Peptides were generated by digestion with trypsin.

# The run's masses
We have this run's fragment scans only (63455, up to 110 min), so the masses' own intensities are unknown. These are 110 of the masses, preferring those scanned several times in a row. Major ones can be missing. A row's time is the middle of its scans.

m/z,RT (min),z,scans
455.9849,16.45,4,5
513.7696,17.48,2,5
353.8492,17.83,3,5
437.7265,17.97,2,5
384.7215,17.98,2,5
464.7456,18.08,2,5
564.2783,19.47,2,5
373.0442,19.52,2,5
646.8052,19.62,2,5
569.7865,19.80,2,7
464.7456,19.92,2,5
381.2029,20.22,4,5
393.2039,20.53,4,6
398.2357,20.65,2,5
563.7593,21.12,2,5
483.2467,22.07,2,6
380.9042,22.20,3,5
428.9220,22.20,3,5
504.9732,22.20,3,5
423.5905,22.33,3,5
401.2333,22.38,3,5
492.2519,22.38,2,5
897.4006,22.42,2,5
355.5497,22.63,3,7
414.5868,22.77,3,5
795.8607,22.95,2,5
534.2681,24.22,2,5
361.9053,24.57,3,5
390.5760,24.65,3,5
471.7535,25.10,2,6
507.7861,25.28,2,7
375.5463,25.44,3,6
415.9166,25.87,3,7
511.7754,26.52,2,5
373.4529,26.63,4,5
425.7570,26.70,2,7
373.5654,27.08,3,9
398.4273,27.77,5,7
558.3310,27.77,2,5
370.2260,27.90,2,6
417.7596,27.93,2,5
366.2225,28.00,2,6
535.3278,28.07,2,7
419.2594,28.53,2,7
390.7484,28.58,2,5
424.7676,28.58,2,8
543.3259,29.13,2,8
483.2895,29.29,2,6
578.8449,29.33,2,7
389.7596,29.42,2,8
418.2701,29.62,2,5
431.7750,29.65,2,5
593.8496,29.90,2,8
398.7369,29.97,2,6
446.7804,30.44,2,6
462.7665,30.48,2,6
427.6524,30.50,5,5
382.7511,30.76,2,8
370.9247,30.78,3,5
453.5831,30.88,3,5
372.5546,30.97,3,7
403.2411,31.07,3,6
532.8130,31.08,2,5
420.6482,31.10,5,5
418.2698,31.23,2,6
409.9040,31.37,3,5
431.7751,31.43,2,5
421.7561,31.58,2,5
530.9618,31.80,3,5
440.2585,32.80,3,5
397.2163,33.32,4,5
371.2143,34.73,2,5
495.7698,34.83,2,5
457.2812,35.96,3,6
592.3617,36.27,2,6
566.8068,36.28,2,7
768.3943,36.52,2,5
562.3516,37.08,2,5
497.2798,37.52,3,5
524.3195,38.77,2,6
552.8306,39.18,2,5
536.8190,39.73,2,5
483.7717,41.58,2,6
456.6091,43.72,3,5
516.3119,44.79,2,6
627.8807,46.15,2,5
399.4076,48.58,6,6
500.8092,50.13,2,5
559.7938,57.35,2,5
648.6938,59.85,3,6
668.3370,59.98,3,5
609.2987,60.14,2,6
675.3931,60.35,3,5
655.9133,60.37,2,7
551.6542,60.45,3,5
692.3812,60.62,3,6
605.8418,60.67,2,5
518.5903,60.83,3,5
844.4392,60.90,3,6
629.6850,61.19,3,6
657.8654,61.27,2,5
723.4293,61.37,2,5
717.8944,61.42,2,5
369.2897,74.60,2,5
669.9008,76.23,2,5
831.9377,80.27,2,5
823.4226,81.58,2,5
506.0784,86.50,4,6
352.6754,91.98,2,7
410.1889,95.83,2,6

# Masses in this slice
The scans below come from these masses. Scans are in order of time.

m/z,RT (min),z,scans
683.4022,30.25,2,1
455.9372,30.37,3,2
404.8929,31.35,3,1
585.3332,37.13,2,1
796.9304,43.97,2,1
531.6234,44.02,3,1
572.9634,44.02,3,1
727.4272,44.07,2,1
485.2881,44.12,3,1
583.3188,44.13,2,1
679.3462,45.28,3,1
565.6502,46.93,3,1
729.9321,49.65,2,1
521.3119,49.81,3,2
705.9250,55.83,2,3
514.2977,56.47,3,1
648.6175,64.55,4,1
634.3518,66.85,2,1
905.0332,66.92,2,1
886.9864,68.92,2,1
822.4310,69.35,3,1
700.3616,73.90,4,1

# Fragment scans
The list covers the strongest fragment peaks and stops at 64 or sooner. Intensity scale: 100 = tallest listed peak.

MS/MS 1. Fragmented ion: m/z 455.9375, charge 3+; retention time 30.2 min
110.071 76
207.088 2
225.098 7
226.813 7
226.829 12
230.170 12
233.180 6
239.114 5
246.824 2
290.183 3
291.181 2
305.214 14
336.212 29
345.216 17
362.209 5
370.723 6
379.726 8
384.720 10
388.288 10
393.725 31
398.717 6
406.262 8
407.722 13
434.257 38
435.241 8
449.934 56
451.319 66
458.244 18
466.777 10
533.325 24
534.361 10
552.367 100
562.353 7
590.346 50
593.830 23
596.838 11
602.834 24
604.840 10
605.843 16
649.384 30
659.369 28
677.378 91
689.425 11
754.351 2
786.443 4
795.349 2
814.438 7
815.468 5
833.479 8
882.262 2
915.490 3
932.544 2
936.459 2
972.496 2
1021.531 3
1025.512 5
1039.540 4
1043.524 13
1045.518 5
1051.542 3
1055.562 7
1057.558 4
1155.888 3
Proposed peptide: [+304.2071]-EVGSHTK[+304.2071]
Certainty: confident, 99%
Other contenders: none close
Ion assignments:
m/z 451.319: y1
m/z 552.367: y2
m/z 689.425: y3
m/z 345.216: y3^2
m/z 833.479: y5
m/z 932.544: y6
m/z 466.777: y6^2
m/z 434.257: b1
m/z 533.325: b2
m/z 590.346: b3
m/z 677.378: b4
m/z 814.438: b5
m/z 407.722: b5^2
m/z 915.490: b6
m/z 458.244: b6^2
m/z 534.361: y2-H2O
m/z 336.212: y3-H2O^2
m/z 379.726: y4-H2O^2
m/z 815.468: y5-H2O
m/z 659.369: b4-H2O
m/z 398.717: b5-H2O^2
m/z 406.262: a1
m/z 562.353: a3
m/z 649.384: a4
m/z 786.443: a5
m/z 449.934: precursor-H2O^3
m/z 207.088: int. SH-H2O
m/z 225.098: int. SH
m/z 239.114: int. HT
m/z 110.071: imm. H
m/z 305.214: tag ion

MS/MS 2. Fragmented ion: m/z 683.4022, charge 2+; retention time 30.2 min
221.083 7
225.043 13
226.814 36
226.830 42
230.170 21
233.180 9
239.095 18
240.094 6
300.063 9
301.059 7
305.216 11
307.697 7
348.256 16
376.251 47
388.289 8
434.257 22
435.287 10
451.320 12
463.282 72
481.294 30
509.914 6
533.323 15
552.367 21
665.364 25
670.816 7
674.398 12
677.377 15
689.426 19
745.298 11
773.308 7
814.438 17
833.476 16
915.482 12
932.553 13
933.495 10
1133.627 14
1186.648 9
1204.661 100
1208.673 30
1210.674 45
The same neutral mass as scan 1, in a different charge state and at about the same time. The peaks in common include scan 1's b4, b5, b6, y1, y2, y3, y5 and y6.
Proposed peptide: [+304.2071]-EVGSHTK[+304.2071]
Certainty: probable, 95%
Other contenders: none close
Ion assignments:
m/z 451.320: y1
m/z 552.367: y2
m/z 689.426: y3
m/z 833.476: y5
m/z 932.553: y6
m/z 434.257: b1
m/z 533.323: b2
m/z 677.377: b4
m/z 814.438: b5
m/z 915.482: b6
m/z 674.398: precursor-H2O^2
m/z 305.216: tag ion

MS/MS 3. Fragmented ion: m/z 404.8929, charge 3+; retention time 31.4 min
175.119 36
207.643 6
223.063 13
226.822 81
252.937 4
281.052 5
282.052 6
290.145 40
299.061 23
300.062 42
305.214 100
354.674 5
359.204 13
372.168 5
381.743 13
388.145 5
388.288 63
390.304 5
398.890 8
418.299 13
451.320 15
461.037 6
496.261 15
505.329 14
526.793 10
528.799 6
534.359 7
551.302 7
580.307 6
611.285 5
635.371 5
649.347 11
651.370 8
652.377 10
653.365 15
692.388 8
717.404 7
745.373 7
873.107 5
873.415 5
Proposed peptide: [+304.2071]-LSPDHSPR
Certainty: confident, 99%
Other contenders: none close
Ion assignments:
m/z 175.119: y1
m/z 359.204: y3
m/z 496.261: y4
m/z 611.285: y5
m/z 354.674: y6^2
m/z 418.299: b1
m/z 505.329: b2
m/z 717.404: b4
m/z 390.304: a1
m/z 398.890: precursor-H2O^3
m/z 305.214: tag ion

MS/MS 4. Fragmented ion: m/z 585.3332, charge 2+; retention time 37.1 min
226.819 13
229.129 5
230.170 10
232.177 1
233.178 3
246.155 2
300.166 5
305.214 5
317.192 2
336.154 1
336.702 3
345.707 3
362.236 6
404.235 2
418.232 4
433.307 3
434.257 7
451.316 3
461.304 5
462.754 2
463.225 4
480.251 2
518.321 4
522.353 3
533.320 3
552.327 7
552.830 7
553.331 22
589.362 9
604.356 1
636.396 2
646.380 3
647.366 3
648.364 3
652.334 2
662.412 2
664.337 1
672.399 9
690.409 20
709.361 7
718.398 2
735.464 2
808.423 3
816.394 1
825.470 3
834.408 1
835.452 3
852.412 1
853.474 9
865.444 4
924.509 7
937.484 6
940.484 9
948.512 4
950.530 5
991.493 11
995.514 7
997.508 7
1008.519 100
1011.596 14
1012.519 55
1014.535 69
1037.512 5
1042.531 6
Proposed peptide: [+304.2071]-GVGATYAAR
Certainty: confident, 99%
Other contenders: none close
Ion assignments:
m/z 246.155: y2
m/z 317.192: y3
m/z 480.251: y4
m/z 652.334: y6
m/z 709.361: y7
m/z 808.423: y8
m/z 362.236: b1
m/z 461.304: b2
m/z 518.321: b3
m/z 589.362: b4
m/z 690.409: b5
m/z 853.474: b6
m/z 924.509: b7
m/z 229.129: y2-NH3
m/z 300.166: y3-NH3
m/z 463.225: y4-NH3
m/z 672.399: b5-H2O
m/z 835.452: b6-H2O
m/z 433.307: a2
m/z 662.412: a5
m/z 305.214: tag ion

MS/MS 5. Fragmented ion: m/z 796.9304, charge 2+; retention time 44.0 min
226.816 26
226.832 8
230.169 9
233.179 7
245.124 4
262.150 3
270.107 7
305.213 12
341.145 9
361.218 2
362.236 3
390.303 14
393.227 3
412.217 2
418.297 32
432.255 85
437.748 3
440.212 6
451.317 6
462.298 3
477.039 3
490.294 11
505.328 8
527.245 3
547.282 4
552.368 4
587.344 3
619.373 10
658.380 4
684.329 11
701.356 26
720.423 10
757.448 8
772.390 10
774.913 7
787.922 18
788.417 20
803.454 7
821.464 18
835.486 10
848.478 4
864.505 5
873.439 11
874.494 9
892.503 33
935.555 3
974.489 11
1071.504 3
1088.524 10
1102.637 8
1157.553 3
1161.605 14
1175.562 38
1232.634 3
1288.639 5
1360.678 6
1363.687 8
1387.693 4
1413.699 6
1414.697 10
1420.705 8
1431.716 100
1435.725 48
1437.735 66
Proposed peptide: [+304.2071]-LSNTTAPGDAVSR
Certainty: confident, 99%
Other contenders: none close
Ion assignments:
m/z 262.150: y2
m/z 361.218: y3
m/z 432.255: y4
m/z 547.282: y5
m/z 701.356: y7
m/z 772.390: y8
m/z 873.439: y9
m/z 974.489: y10
m/z 1088.524: y11
m/z 1175.562: y12
m/z 418.297: b1
m/z 505.328: b2
m/z 619.373: b3
m/z 720.423: b4
m/z 821.464: b5
m/z 892.503: b6
m/z 1161.605: b9
m/z 1232.634: b10
m/z 245.124: y2-NH3
m/z 684.329: y7-NH3
m/z 1071.504: y11-NH3
m/z 1157.553: y12-H2O
m/z 803.454: b5-H2O
m/z 874.494: b6-H2O
m/z 390.303: a1
m/z 864.505: a6
m/z 787.922: precursor-H2O^2
m/z 788.417: precursor-NH3^2
m/z 270.107: int. PGD
m/z 341.145: int. APGD
m/z 440.212: int. PGDAV
m/z 527.245: int. PGDAVS
m/z 305.213: tag ion
Another precursor seems to contribute: [+304.2071]-GQPAVGPETK[+304.2071] (2+), giving y1 451.317, b2 490.294, y2 552.368, b3 587.344, b4 658.380, b5 757.448, y5 835.486, y8 1102.637

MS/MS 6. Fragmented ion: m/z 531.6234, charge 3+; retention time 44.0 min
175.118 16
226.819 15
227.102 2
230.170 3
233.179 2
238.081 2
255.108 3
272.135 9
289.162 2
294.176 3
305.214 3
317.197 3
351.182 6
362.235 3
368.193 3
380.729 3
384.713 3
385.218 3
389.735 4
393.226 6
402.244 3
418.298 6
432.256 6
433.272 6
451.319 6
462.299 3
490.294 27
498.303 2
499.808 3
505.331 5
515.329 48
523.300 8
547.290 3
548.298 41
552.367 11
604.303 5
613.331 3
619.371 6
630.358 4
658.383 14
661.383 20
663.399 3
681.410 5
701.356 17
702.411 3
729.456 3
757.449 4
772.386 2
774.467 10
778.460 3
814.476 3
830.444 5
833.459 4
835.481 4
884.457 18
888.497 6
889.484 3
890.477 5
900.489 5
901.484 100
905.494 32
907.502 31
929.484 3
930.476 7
The same neutral mass as scan 5, in a different charge state and at about the same time. The peaks in common include scan 5's b1, b2, b3, y4, y7 and y8.
Proposed peptide: [+304.2071]-LSNTTAPGDAVSR
Certainty: probable, 90%
Other contenders: none close
Ion assignments:
m/z 175.118: y1
m/z 432.256: y4
m/z 604.303: y6
m/z 701.356: y7
m/z 351.182: y7^2
m/z 772.386: y8
m/z 418.298: b1
m/z 505.331: b2
m/z 619.371: b3
m/z 702.411: b4-H2O
m/z 305.214: tag ion

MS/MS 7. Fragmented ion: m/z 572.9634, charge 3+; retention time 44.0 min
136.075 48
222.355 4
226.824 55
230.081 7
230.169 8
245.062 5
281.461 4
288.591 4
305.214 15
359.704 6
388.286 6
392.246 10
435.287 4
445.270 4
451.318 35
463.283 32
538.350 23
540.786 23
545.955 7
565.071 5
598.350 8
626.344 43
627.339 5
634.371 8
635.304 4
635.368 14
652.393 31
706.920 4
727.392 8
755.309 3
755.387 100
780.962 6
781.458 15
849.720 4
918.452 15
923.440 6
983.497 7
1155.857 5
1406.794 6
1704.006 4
Proposed peptide: [+304.2071]-SAYEYM[+15.9949]NSK[+304.2071]
Certainty: confident, 99%
Other contenders: none close
Ion assignments:
m/z 451.318: y1
m/z 538.350: y2
m/z 652.393: y3
m/z 392.246: b1
m/z 463.283: b2
m/z 626.344: b3
m/z 755.387: b4
m/z 918.452: b5
m/z 635.368: y3-NH3
m/z 445.270: b2-H2O
m/z 435.287: a2
m/z 598.350: a3
m/z 727.392: a4
m/z 136.075: imm. Y
m/z 305.214: tag ion

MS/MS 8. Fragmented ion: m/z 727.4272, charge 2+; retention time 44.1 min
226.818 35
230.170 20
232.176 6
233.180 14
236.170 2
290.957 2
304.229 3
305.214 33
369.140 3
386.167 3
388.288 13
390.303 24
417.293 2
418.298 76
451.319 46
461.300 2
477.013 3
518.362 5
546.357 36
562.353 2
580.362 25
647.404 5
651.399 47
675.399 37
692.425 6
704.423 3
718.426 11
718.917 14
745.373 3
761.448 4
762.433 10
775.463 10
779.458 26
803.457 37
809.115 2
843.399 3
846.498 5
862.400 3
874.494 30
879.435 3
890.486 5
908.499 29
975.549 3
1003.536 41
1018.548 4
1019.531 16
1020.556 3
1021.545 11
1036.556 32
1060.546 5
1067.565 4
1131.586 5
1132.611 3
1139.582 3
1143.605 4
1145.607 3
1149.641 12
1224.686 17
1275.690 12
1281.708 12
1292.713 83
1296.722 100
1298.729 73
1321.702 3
Proposed peptide: [+304.2071]-LQEQAEK[+304.2071]
Certainty: confident, 99%
Other contenders: none close
Ion assignments:
m/z 451.319: y1
m/z 580.362: y2
m/z 651.399: y3
m/z 779.458: y4
m/z 908.499: y5
m/z 1036.556: y6
m/z 418.298: b1
m/z 546.357: b2
m/z 675.399: b3
m/z 803.457: b4
m/z 874.494: b5
m/z 1003.536: b6
m/z 562.353: y2-H2O
m/z 761.448: y4-H2O
m/z 762.433: y4-NH3
m/z 890.486: y5-H2O
m/z 1018.548: y6-H2O
m/z 1019.531: y6-NH3
m/z 390.303: a1
m/z 518.362: a2
m/z 647.404: a3
m/z 775.463: a4
m/z 846.498: a5
m/z 718.426: precursor-H2O^2
m/z 718.917: precursor-NH3^2
m/z 386.167: int. QEQ
m/z 305.214: tag ion

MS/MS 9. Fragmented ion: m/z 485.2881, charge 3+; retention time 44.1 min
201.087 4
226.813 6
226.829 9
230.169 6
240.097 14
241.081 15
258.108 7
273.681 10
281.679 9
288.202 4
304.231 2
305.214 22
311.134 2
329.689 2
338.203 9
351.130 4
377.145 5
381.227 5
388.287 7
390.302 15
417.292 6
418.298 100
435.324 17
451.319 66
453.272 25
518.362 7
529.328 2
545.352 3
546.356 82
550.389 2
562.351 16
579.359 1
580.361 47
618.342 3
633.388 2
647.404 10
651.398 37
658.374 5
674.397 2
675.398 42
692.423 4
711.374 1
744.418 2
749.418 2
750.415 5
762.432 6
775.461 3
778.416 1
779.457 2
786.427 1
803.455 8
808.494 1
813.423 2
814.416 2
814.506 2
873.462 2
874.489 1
The same neutral mass as scan 8, at another charge and at about the same time. Recurring here: scan 8's b2, b3, b4, b5, y1, y2, y3 and y4.
Proposed peptide: [+304.2071]-LQEQAEK[+304.2071]
Certainty: confident, 99%
Other contenders: none close
Ion assignments:
m/z 451.319: y1
m/z 580.361: y2
m/z 651.398: y3
m/z 779.457: y4
m/z 418.298: b1
m/z 546.356: b2
m/z 675.398: b3
m/z 803.455: b4
m/z 874.489: b5
m/z 562.351: y2-H2O
m/z 281.679: y2-H2O^2
m/z 633.388: y3-H2O
m/z 762.432: y4-NH3
m/z 381.227: y4-H2O^2
m/z 529.328: b2-NH3
m/z 658.374: b3-NH3
m/z 786.427: b4-NH3
m/z 390.302: a1
m/z 518.362: a2
m/z 647.404: a3
m/z 775.461: a4
m/z 201.087: int. AE
m/z 240.097: int. QE-H2O
m/z 258.108: int. QE
m/z 305.214: tag ion

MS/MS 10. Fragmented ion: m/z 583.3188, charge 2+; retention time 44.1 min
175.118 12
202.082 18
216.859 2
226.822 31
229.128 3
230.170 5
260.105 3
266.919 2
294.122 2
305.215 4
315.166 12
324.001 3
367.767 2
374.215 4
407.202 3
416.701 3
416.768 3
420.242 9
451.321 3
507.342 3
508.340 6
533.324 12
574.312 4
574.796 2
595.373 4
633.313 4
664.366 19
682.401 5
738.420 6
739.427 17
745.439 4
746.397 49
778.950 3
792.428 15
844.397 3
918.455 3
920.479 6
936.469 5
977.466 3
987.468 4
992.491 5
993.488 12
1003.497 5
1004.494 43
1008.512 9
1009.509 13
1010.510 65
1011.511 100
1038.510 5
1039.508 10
Proposed peptide: [+304.2071]-DLMQQAR
Certainty: confident, 98%
Other contenders: none close
Ion assignments:
m/z 175.118: y1
m/z 374.215: y3
m/z 633.313: y5
m/z 746.397: y6
m/z 420.242: b1
m/z 533.324: b2
m/z 664.366: b3
m/z 792.428: b4
m/z 920.479: b5
m/z 229.128: y2-NH3
m/z 574.312: precursor-H2O^2
m/z 305.215: tag ion

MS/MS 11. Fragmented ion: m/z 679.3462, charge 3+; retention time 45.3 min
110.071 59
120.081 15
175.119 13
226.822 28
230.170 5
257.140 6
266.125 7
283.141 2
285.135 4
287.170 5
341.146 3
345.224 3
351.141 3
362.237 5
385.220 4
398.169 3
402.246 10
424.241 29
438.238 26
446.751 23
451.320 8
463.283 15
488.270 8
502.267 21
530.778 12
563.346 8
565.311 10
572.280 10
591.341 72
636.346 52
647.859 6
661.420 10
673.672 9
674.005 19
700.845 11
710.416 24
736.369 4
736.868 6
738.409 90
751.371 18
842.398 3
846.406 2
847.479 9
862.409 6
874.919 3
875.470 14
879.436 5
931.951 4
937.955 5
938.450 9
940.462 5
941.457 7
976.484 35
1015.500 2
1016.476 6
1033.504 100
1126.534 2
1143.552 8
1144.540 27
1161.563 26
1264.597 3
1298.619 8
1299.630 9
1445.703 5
Proposed peptide: [+304.2071]-GTQFHQGPQDAYGGIR
Certainty: confident, 99%
Other contenders: none close
Ion assignments:
m/z 175.119: y1
m/z 345.224: y3
m/z 402.246: y4
m/z 565.311: y5
m/z 636.346: y6
m/z 751.371: y7
m/z 879.436: y8
m/z 976.484: y9
m/z 1033.504: y10
m/z 1161.563: y11
m/z 1298.619: y12
m/z 1445.703: y13
m/z 362.237: b1
m/z 463.283: b2
m/z 591.341: b3
m/z 738.409: b4
m/z 875.470: b5
m/z 438.238: b5^2
m/z 502.267: b6^2
m/z 530.778: b7^2
m/z 700.845: b10^2
m/z 736.369: b11^2
m/z 846.406: b13^2
m/z 874.919: b14^2
m/z 385.220: y4-NH3
m/z 862.409: y8-NH3
m/z 1015.500: y10-H2O
m/z 1016.476: y10-NH3
m/z 1143.552: y11-H2O
m/z 1144.540: y11-NH3
m/z 572.280: y11-H2O^2
m/z 563.346: a3
m/z 710.416: a4
m/z 847.479: a5
m/z 673.672: precursor-NH3^3
m/z 257.140: int. FH-CO
m/z 266.125: int. HQ
m/z 283.141: int. QGP
m/z 285.135: int. FH
m/z 341.146: int. PQD
m/z 398.169: int. GPQD
m/z 110.071: imm. H
m/z 120.081: imm. F
m/z 674.005: precursor-NH3^3 iso1
m/z 736.868: b11^2 iso1
m/z 1299.630: y12 iso1

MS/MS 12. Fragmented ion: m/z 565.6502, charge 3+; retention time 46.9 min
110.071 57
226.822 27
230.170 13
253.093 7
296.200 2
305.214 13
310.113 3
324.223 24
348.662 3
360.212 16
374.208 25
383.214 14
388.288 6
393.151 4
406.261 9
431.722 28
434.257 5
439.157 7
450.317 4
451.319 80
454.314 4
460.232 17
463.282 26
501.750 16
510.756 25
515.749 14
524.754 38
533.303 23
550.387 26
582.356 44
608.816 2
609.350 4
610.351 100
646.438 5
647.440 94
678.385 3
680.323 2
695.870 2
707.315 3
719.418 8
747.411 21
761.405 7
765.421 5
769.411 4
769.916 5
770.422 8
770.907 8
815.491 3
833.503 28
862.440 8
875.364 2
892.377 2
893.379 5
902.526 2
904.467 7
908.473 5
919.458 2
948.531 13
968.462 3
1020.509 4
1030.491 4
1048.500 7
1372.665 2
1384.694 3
Proposed peptide: [+304.2071]-TGFHN[+0.9840]GEPVK[+304.2071]
Certainty: confident, 99%
Other contenders: none close
Ion assignments:
m/z 451.319: y1
m/z 550.387: y2
m/z 647.440: y3
m/z 324.223: y3^2
m/z 833.503: y5
m/z 948.531: y6
m/z 406.261: b1
m/z 463.282: b2
m/z 610.351: b3
m/z 747.411: b4
m/z 374.208: b4^2
m/z 862.440: b5
m/z 431.722: b5^2
m/z 919.458: b6
m/z 460.232: b6^2
m/z 1048.500: b7
m/z 524.754: b7^2
m/z 815.491: y5-H2O
m/z 1030.491: b7-H2O
m/z 515.749: b7-H2O^2
m/z 582.356: a3
m/z 719.418: a4
m/z 1020.509: a7
m/z 253.093: int. HN[+0.9840]
m/z 310.113: int. HN[+0.9840]G
m/z 439.157: int. HN[+0.9840]GE
m/z 110.071: imm. H
m/z 305.214: tag ion

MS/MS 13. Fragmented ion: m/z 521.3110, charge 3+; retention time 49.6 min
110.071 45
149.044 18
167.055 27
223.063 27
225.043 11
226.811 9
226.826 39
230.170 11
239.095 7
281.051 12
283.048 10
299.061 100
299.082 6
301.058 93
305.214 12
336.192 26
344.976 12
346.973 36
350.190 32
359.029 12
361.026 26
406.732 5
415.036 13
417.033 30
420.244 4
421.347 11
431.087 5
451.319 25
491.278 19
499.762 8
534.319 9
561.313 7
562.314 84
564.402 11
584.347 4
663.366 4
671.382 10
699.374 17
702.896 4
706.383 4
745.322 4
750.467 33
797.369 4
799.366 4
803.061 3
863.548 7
Proposed peptide: [+304.2071]-GEAHIGELK[+304.2071]
Certainty: confident, 99%
Other contenders: none close
Ion assignments:
m/z 451.319: y1
m/z 564.402: y2
m/z 750.467: y4
m/z 863.548: y5
m/z 491.278: b2
m/z 562.314: b3
m/z 699.374: b4
m/z 350.190: b4^2
m/z 406.732: b5^2
m/z 499.762: b7^2
m/z 534.319: a3
m/z 671.382: a4
m/z 110.071: imm. H
m/z 305.214: tag ion

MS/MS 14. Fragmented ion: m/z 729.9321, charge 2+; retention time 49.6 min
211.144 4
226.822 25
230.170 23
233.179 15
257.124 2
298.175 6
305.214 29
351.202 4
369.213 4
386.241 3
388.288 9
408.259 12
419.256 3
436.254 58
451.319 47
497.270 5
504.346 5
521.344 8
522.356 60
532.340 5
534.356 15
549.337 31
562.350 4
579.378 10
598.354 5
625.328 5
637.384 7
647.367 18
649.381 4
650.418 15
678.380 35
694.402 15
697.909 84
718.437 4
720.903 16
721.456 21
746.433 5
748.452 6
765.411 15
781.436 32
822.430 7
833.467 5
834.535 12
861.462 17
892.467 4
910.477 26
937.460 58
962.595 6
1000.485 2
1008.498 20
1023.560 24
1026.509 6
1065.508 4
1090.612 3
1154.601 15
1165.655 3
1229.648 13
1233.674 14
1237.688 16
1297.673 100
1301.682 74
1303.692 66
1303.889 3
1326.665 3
Proposed peptide: PLSAQQLAAQK[+304.2071]
Certainty: probable, 90%
Other contenders: none close
Ion assignments:
m/z 451.319: y1
m/z 579.378: y2
m/z 650.418: y3
m/z 721.456: y4
m/z 834.535: y5
m/z 962.595: y6
m/z 211.144: b2
m/z 298.175: b3
m/z 369.213: b4
m/z 497.270: b5
m/z 625.328: b6
m/z 562.350: y2-NH3
m/z 351.202: b4-H2O
m/z 305.214: tag ion

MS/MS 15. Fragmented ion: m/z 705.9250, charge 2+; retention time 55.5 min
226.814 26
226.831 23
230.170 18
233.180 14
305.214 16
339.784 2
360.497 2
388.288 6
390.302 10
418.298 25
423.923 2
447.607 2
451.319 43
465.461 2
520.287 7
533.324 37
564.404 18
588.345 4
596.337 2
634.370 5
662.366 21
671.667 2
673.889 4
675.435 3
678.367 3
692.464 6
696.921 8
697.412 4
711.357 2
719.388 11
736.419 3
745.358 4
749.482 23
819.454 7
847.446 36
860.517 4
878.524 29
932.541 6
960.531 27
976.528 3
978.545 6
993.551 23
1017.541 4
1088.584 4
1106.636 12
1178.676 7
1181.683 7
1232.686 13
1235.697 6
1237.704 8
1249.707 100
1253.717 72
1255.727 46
Proposed peptide: [+304.2071]-LDEGQLK[+304.2071]
Certainty: confident, 99%
Other contenders: none close
Ion assignments:
m/z 451.319: y1
m/z 564.404: y2
m/z 692.464: y3
m/z 749.482: y4
m/z 878.524: y5
m/z 993.551: y6
m/z 418.298: b1
m/z 533.324: b2
m/z 662.366: b3
m/z 719.388: b4
m/z 847.446: b5
m/z 960.531: b6
m/z 675.435: y3-NH3
m/z 860.517: y5-H2O
m/z 976.528: y6-NH3
m/z 390.302: a1
m/z 634.370: a3
m/z 819.454: a5
m/z 932.541: a6
m/z 696.921: precursor-H2O^2
m/z 697.412: precursor-NH3^2
m/z 305.214: tag ion

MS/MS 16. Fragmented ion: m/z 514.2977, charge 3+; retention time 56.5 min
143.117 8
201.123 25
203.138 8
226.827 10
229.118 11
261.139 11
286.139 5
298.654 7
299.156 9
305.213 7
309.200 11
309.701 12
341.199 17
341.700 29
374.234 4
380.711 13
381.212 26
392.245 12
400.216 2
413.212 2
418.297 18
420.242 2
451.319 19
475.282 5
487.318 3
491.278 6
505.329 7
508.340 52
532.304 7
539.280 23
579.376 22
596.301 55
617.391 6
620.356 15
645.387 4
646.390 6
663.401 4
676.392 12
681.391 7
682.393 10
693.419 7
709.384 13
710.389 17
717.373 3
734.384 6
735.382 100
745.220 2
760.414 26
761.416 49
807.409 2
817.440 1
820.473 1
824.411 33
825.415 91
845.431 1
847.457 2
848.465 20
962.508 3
Proposed peptide: [+304.2071]-LSDDLNAGK[+304.2071]
Certainty: confident, 99%
Other contenders: none close
Ion assignments:
m/z 451.319: y1
m/z 508.340: y2
m/z 579.376: y3
m/z 693.419: y4
m/z 418.297: b1
m/z 505.329: b2
m/z 620.356: b3
m/z 735.382: b4
m/z 848.465: b5
m/z 962.508: b6
m/z 676.392: y4-NH3
m/z 487.318: b2-H2O
m/z 717.373: b4-H2O
m/z 820.473: a5
m/z 305.213: tag ion

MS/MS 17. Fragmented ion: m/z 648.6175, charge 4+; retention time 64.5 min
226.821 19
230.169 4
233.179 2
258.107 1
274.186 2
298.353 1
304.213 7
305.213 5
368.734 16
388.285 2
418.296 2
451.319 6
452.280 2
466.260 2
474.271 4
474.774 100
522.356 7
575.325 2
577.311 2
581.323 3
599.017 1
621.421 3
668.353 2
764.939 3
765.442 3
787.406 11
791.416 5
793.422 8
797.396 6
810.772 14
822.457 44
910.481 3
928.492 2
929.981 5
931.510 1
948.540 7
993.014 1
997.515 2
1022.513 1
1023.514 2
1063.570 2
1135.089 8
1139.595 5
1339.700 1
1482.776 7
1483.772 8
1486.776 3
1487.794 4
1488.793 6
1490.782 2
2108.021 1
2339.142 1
Proposed peptide: [+304.2071]-FESELSK[+304.2071]VDPDEK[+304.2071]R
Certainty: confident, 99%
Other contenders: none close
Ion assignments:
m/z 304.213: y2^2
m/z 368.734: y3^2
m/z 948.540: y5
m/z 474.774: y5^2
m/z 1063.570: y6
m/z 599.017: y10^3
m/z 452.280: b1
m/z 581.323: b2
m/z 668.353: b3
m/z 797.396: b4
m/z 910.481: b5
m/z 997.515: b6
m/z 764.939: b8^2
m/z 822.457: b9^2
m/z 928.492: b11^2
m/z 993.014: b12^2
m/z 931.510: y5-NH3
m/z 466.260: y5-NH3^2
m/z 305.213: tag ion
m/z 765.442: b8^2 iso1

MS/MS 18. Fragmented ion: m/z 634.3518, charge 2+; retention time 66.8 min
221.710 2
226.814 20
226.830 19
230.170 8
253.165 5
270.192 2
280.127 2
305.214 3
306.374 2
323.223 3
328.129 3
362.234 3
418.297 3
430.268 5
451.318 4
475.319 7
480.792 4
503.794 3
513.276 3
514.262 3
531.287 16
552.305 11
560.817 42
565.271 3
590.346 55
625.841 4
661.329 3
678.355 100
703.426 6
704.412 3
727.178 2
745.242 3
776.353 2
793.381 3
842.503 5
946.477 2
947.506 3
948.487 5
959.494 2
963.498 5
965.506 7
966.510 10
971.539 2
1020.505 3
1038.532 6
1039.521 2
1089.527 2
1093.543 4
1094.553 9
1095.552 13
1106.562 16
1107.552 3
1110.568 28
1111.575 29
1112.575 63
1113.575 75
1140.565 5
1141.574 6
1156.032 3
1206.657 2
Proposed peptide: [+304.2071]-GLDLRENF
Certainty: probable, 90%
Other contenders: none close
Ion assignments:
m/z 280.127: y2
m/z 565.271: y4
m/z 678.355: y5
m/z 793.381: y6
m/z 362.234: b1
m/z 475.319: b2
m/z 590.346: b3
m/z 703.426: b4
m/z 430.268: b5^2
m/z 661.329: y5-NH3
m/z 776.353: y6-NH3
m/z 842.503: b5-NH3
m/z 971.539: b6-NH3
m/z 625.841: precursor-NH3^2
m/z 513.276: int. LREN
m/z 514.262: int. DLRE
m/z 305.214: tag ion

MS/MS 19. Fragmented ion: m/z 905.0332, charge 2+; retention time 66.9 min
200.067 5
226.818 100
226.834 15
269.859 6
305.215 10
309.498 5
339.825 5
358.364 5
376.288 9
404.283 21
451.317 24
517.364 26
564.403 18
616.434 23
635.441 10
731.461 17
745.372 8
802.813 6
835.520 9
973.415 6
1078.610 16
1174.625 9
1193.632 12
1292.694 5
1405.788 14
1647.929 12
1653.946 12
Proposed peptide: [+304.2071]-VLVN[+0.9840]NEEAALK[+304.2071]
Certainty: confident, 99%
Other contenders: none close
Ion assignments:
m/z 451.317: y1
m/z 564.403: y2
m/z 635.441: y3
m/z 835.520: y5
m/z 1078.610: y7
m/z 1193.632: y8
m/z 1292.694: y9
m/z 1405.788: y10
m/z 404.283: b1
m/z 517.364: b2
m/z 616.434: b3
m/z 731.461: b4
m/z 1174.625: b8
m/z 376.288: a1
m/z 305.215: tag ion

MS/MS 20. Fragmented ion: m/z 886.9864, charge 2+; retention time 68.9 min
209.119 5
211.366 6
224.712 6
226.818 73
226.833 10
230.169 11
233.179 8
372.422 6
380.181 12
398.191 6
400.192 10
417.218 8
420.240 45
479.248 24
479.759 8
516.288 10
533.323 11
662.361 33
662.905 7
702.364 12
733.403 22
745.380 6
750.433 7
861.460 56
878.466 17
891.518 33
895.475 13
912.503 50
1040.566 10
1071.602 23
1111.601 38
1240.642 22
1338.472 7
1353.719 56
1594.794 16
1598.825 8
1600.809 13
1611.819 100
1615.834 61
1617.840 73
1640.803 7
Proposed peptide: [+304.2071]-DLEAQPLWVNQR
Certainty: confident, 99%
Other contenders: none close
Ion assignments:
m/z 417.218: y3
m/z 516.288: y4
m/z 702.364: y5
m/z 912.503: y7
m/z 1040.566: y8
m/z 1111.601: y9
m/z 1240.642: y10
m/z 1353.719: y11
m/z 420.240: b1
m/z 533.323: b2
m/z 662.361: b3
m/z 733.403: b4
m/z 861.460: b5
m/z 1071.602: b7
m/z 1598.825: b11
m/z 400.192: y3-NH3
m/z 895.475: y7-NH3
m/z 878.466: precursor-NH3^2

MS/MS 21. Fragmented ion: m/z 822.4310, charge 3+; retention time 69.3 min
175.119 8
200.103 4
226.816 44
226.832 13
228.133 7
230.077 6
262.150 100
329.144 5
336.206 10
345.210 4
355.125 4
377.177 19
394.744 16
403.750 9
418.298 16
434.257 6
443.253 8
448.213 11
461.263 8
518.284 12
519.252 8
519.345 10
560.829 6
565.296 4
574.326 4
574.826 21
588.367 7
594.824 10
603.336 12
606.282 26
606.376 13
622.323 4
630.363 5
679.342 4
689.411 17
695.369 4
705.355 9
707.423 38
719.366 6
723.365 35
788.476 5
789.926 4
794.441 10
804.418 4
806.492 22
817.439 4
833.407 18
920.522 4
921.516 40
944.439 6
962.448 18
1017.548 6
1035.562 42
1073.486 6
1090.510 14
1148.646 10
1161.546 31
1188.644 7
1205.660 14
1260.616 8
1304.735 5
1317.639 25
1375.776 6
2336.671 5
Proposed peptide: [+304.2071]-LTSTVDNLGVAQENLSAAN[+0.9840]SR
Certainty: confident, 99%
Other contenders: none close
Ion assignments:
m/z 175.119: y1
m/z 262.150: y2
m/z 377.177: y3
m/z 448.213: y4
m/z 519.252: y5
m/z 606.282: y6
m/z 719.366: y7
m/z 833.407: y8
m/z 962.448: y9
m/z 1090.510: y10
m/z 1161.546: y11
m/z 1260.616: y12
m/z 1317.639: y13
m/z 418.298: b1
m/z 519.345: b2
m/z 606.376: b3
m/z 707.423: b4
m/z 806.492: b5
m/z 921.516: b6
m/z 1035.562: b7
m/z 1148.646: b8
m/z 1205.660: b9
m/z 1304.735: b10
m/z 1375.776: b11
m/z 944.439: y9-H2O
m/z 1073.486: y10-NH3
m/z 588.367: b3-H2O
m/z 689.411: b4-H2O
m/z 788.476: b5-H2O
m/z 1017.548: b7-H2O
m/z 1188.644: b9-NH3
m/z 200.103: int. AQ
m/z 228.133: int. NL
m/z 230.077: int. DN
m/z 329.144: int. VDN

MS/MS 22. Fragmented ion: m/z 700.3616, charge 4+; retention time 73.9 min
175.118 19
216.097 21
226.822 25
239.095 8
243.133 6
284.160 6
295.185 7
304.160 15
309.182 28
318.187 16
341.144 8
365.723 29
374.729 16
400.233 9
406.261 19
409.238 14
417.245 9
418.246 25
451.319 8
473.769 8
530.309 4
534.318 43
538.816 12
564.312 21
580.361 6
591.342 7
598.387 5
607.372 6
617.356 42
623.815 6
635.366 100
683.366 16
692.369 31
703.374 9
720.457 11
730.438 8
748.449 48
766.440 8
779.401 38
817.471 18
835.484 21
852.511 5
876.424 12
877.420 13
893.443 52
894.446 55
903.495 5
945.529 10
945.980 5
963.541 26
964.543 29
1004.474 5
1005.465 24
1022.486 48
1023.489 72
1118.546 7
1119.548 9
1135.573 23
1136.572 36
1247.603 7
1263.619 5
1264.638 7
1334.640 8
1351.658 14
Proposed peptide: [+304.2071]-TYNPQDIEQPLYEHWEK[+304.2071]
Certainty: confident, 99%
Other contenders: none close
Ion assignments:
m/z 451.319: y1
m/z 580.361: y2
m/z 766.440: y3
m/z 903.495: y4
m/z 703.374: y8^2
m/z 945.980: y12^2
m/z 406.261: b1
m/z 683.366: b3
Another precursor seems to contribute: [+304.2071]-TQTLSQLENSGAFIER (3+), giving y1 175.118, y2 304.160, y3 417.245, b2 534.318, y4 564.312, b3 635.366, y6 692.369, b4 748.449, y7 779.401, b5 835.484, y8 893.443, b6 963.541, y9 1022.486, y10 1135.573

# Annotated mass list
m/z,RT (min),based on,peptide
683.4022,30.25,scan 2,[+304.2071]-EVGSHTK[+304.2071]
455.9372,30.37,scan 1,[+304.2071]-EVGSHTK[+304.2071]
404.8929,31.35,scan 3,[+304.2071]-LSPDHSPR
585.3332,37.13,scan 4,[+304.2071]-GVGATYAAR
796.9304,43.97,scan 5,[+304.2071]-LSNTTAPGDAVSR
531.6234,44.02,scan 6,[+304.2071]-LSNTTAPGDAVSR
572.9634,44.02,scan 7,[+304.2071]-SAYEYM[+15.9949]NSK[+304.2071]
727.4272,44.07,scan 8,[+304.2071]-LQEQAEK[+304.2071]
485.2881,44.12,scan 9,[+304.2071]-LQEQAEK[+304.2071]
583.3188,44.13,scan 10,[+304.2071]-DLMQQAR
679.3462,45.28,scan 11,[+304.2071]-GTQFHQGPQDAYGGIR
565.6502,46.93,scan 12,[+304.2071]-TGFHN[+0.9840]GEPVK[+304.2071]
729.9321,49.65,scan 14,PLSAQQLAAQK[+304.2071]
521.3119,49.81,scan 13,[+304.2071]-GEAHIGELK[+304.2071]
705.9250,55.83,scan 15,[+304.2071]-LDEGQLK[+304.2071]
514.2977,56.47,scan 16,[+304.2071]-LSDDLNAGK[+304.2071]
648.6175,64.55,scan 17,[+304.2071]-FESELSK[+304.2071]VDPDEK[+304.2071]R
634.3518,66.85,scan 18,[+304.2071]-GLDLRENF
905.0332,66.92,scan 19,[+304.2071]-VLVN[+0.9840]NEEAALK[+304.2071]
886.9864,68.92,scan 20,[+304.2071]-DLEAQPLWVNQR
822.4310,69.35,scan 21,[+304.2071]-LTSTVDNLGVAQENLSAAN[+0.9840]SR
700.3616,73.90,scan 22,[+304.2071]-TYNPQDIEQPLYEHWEK[+304.2071]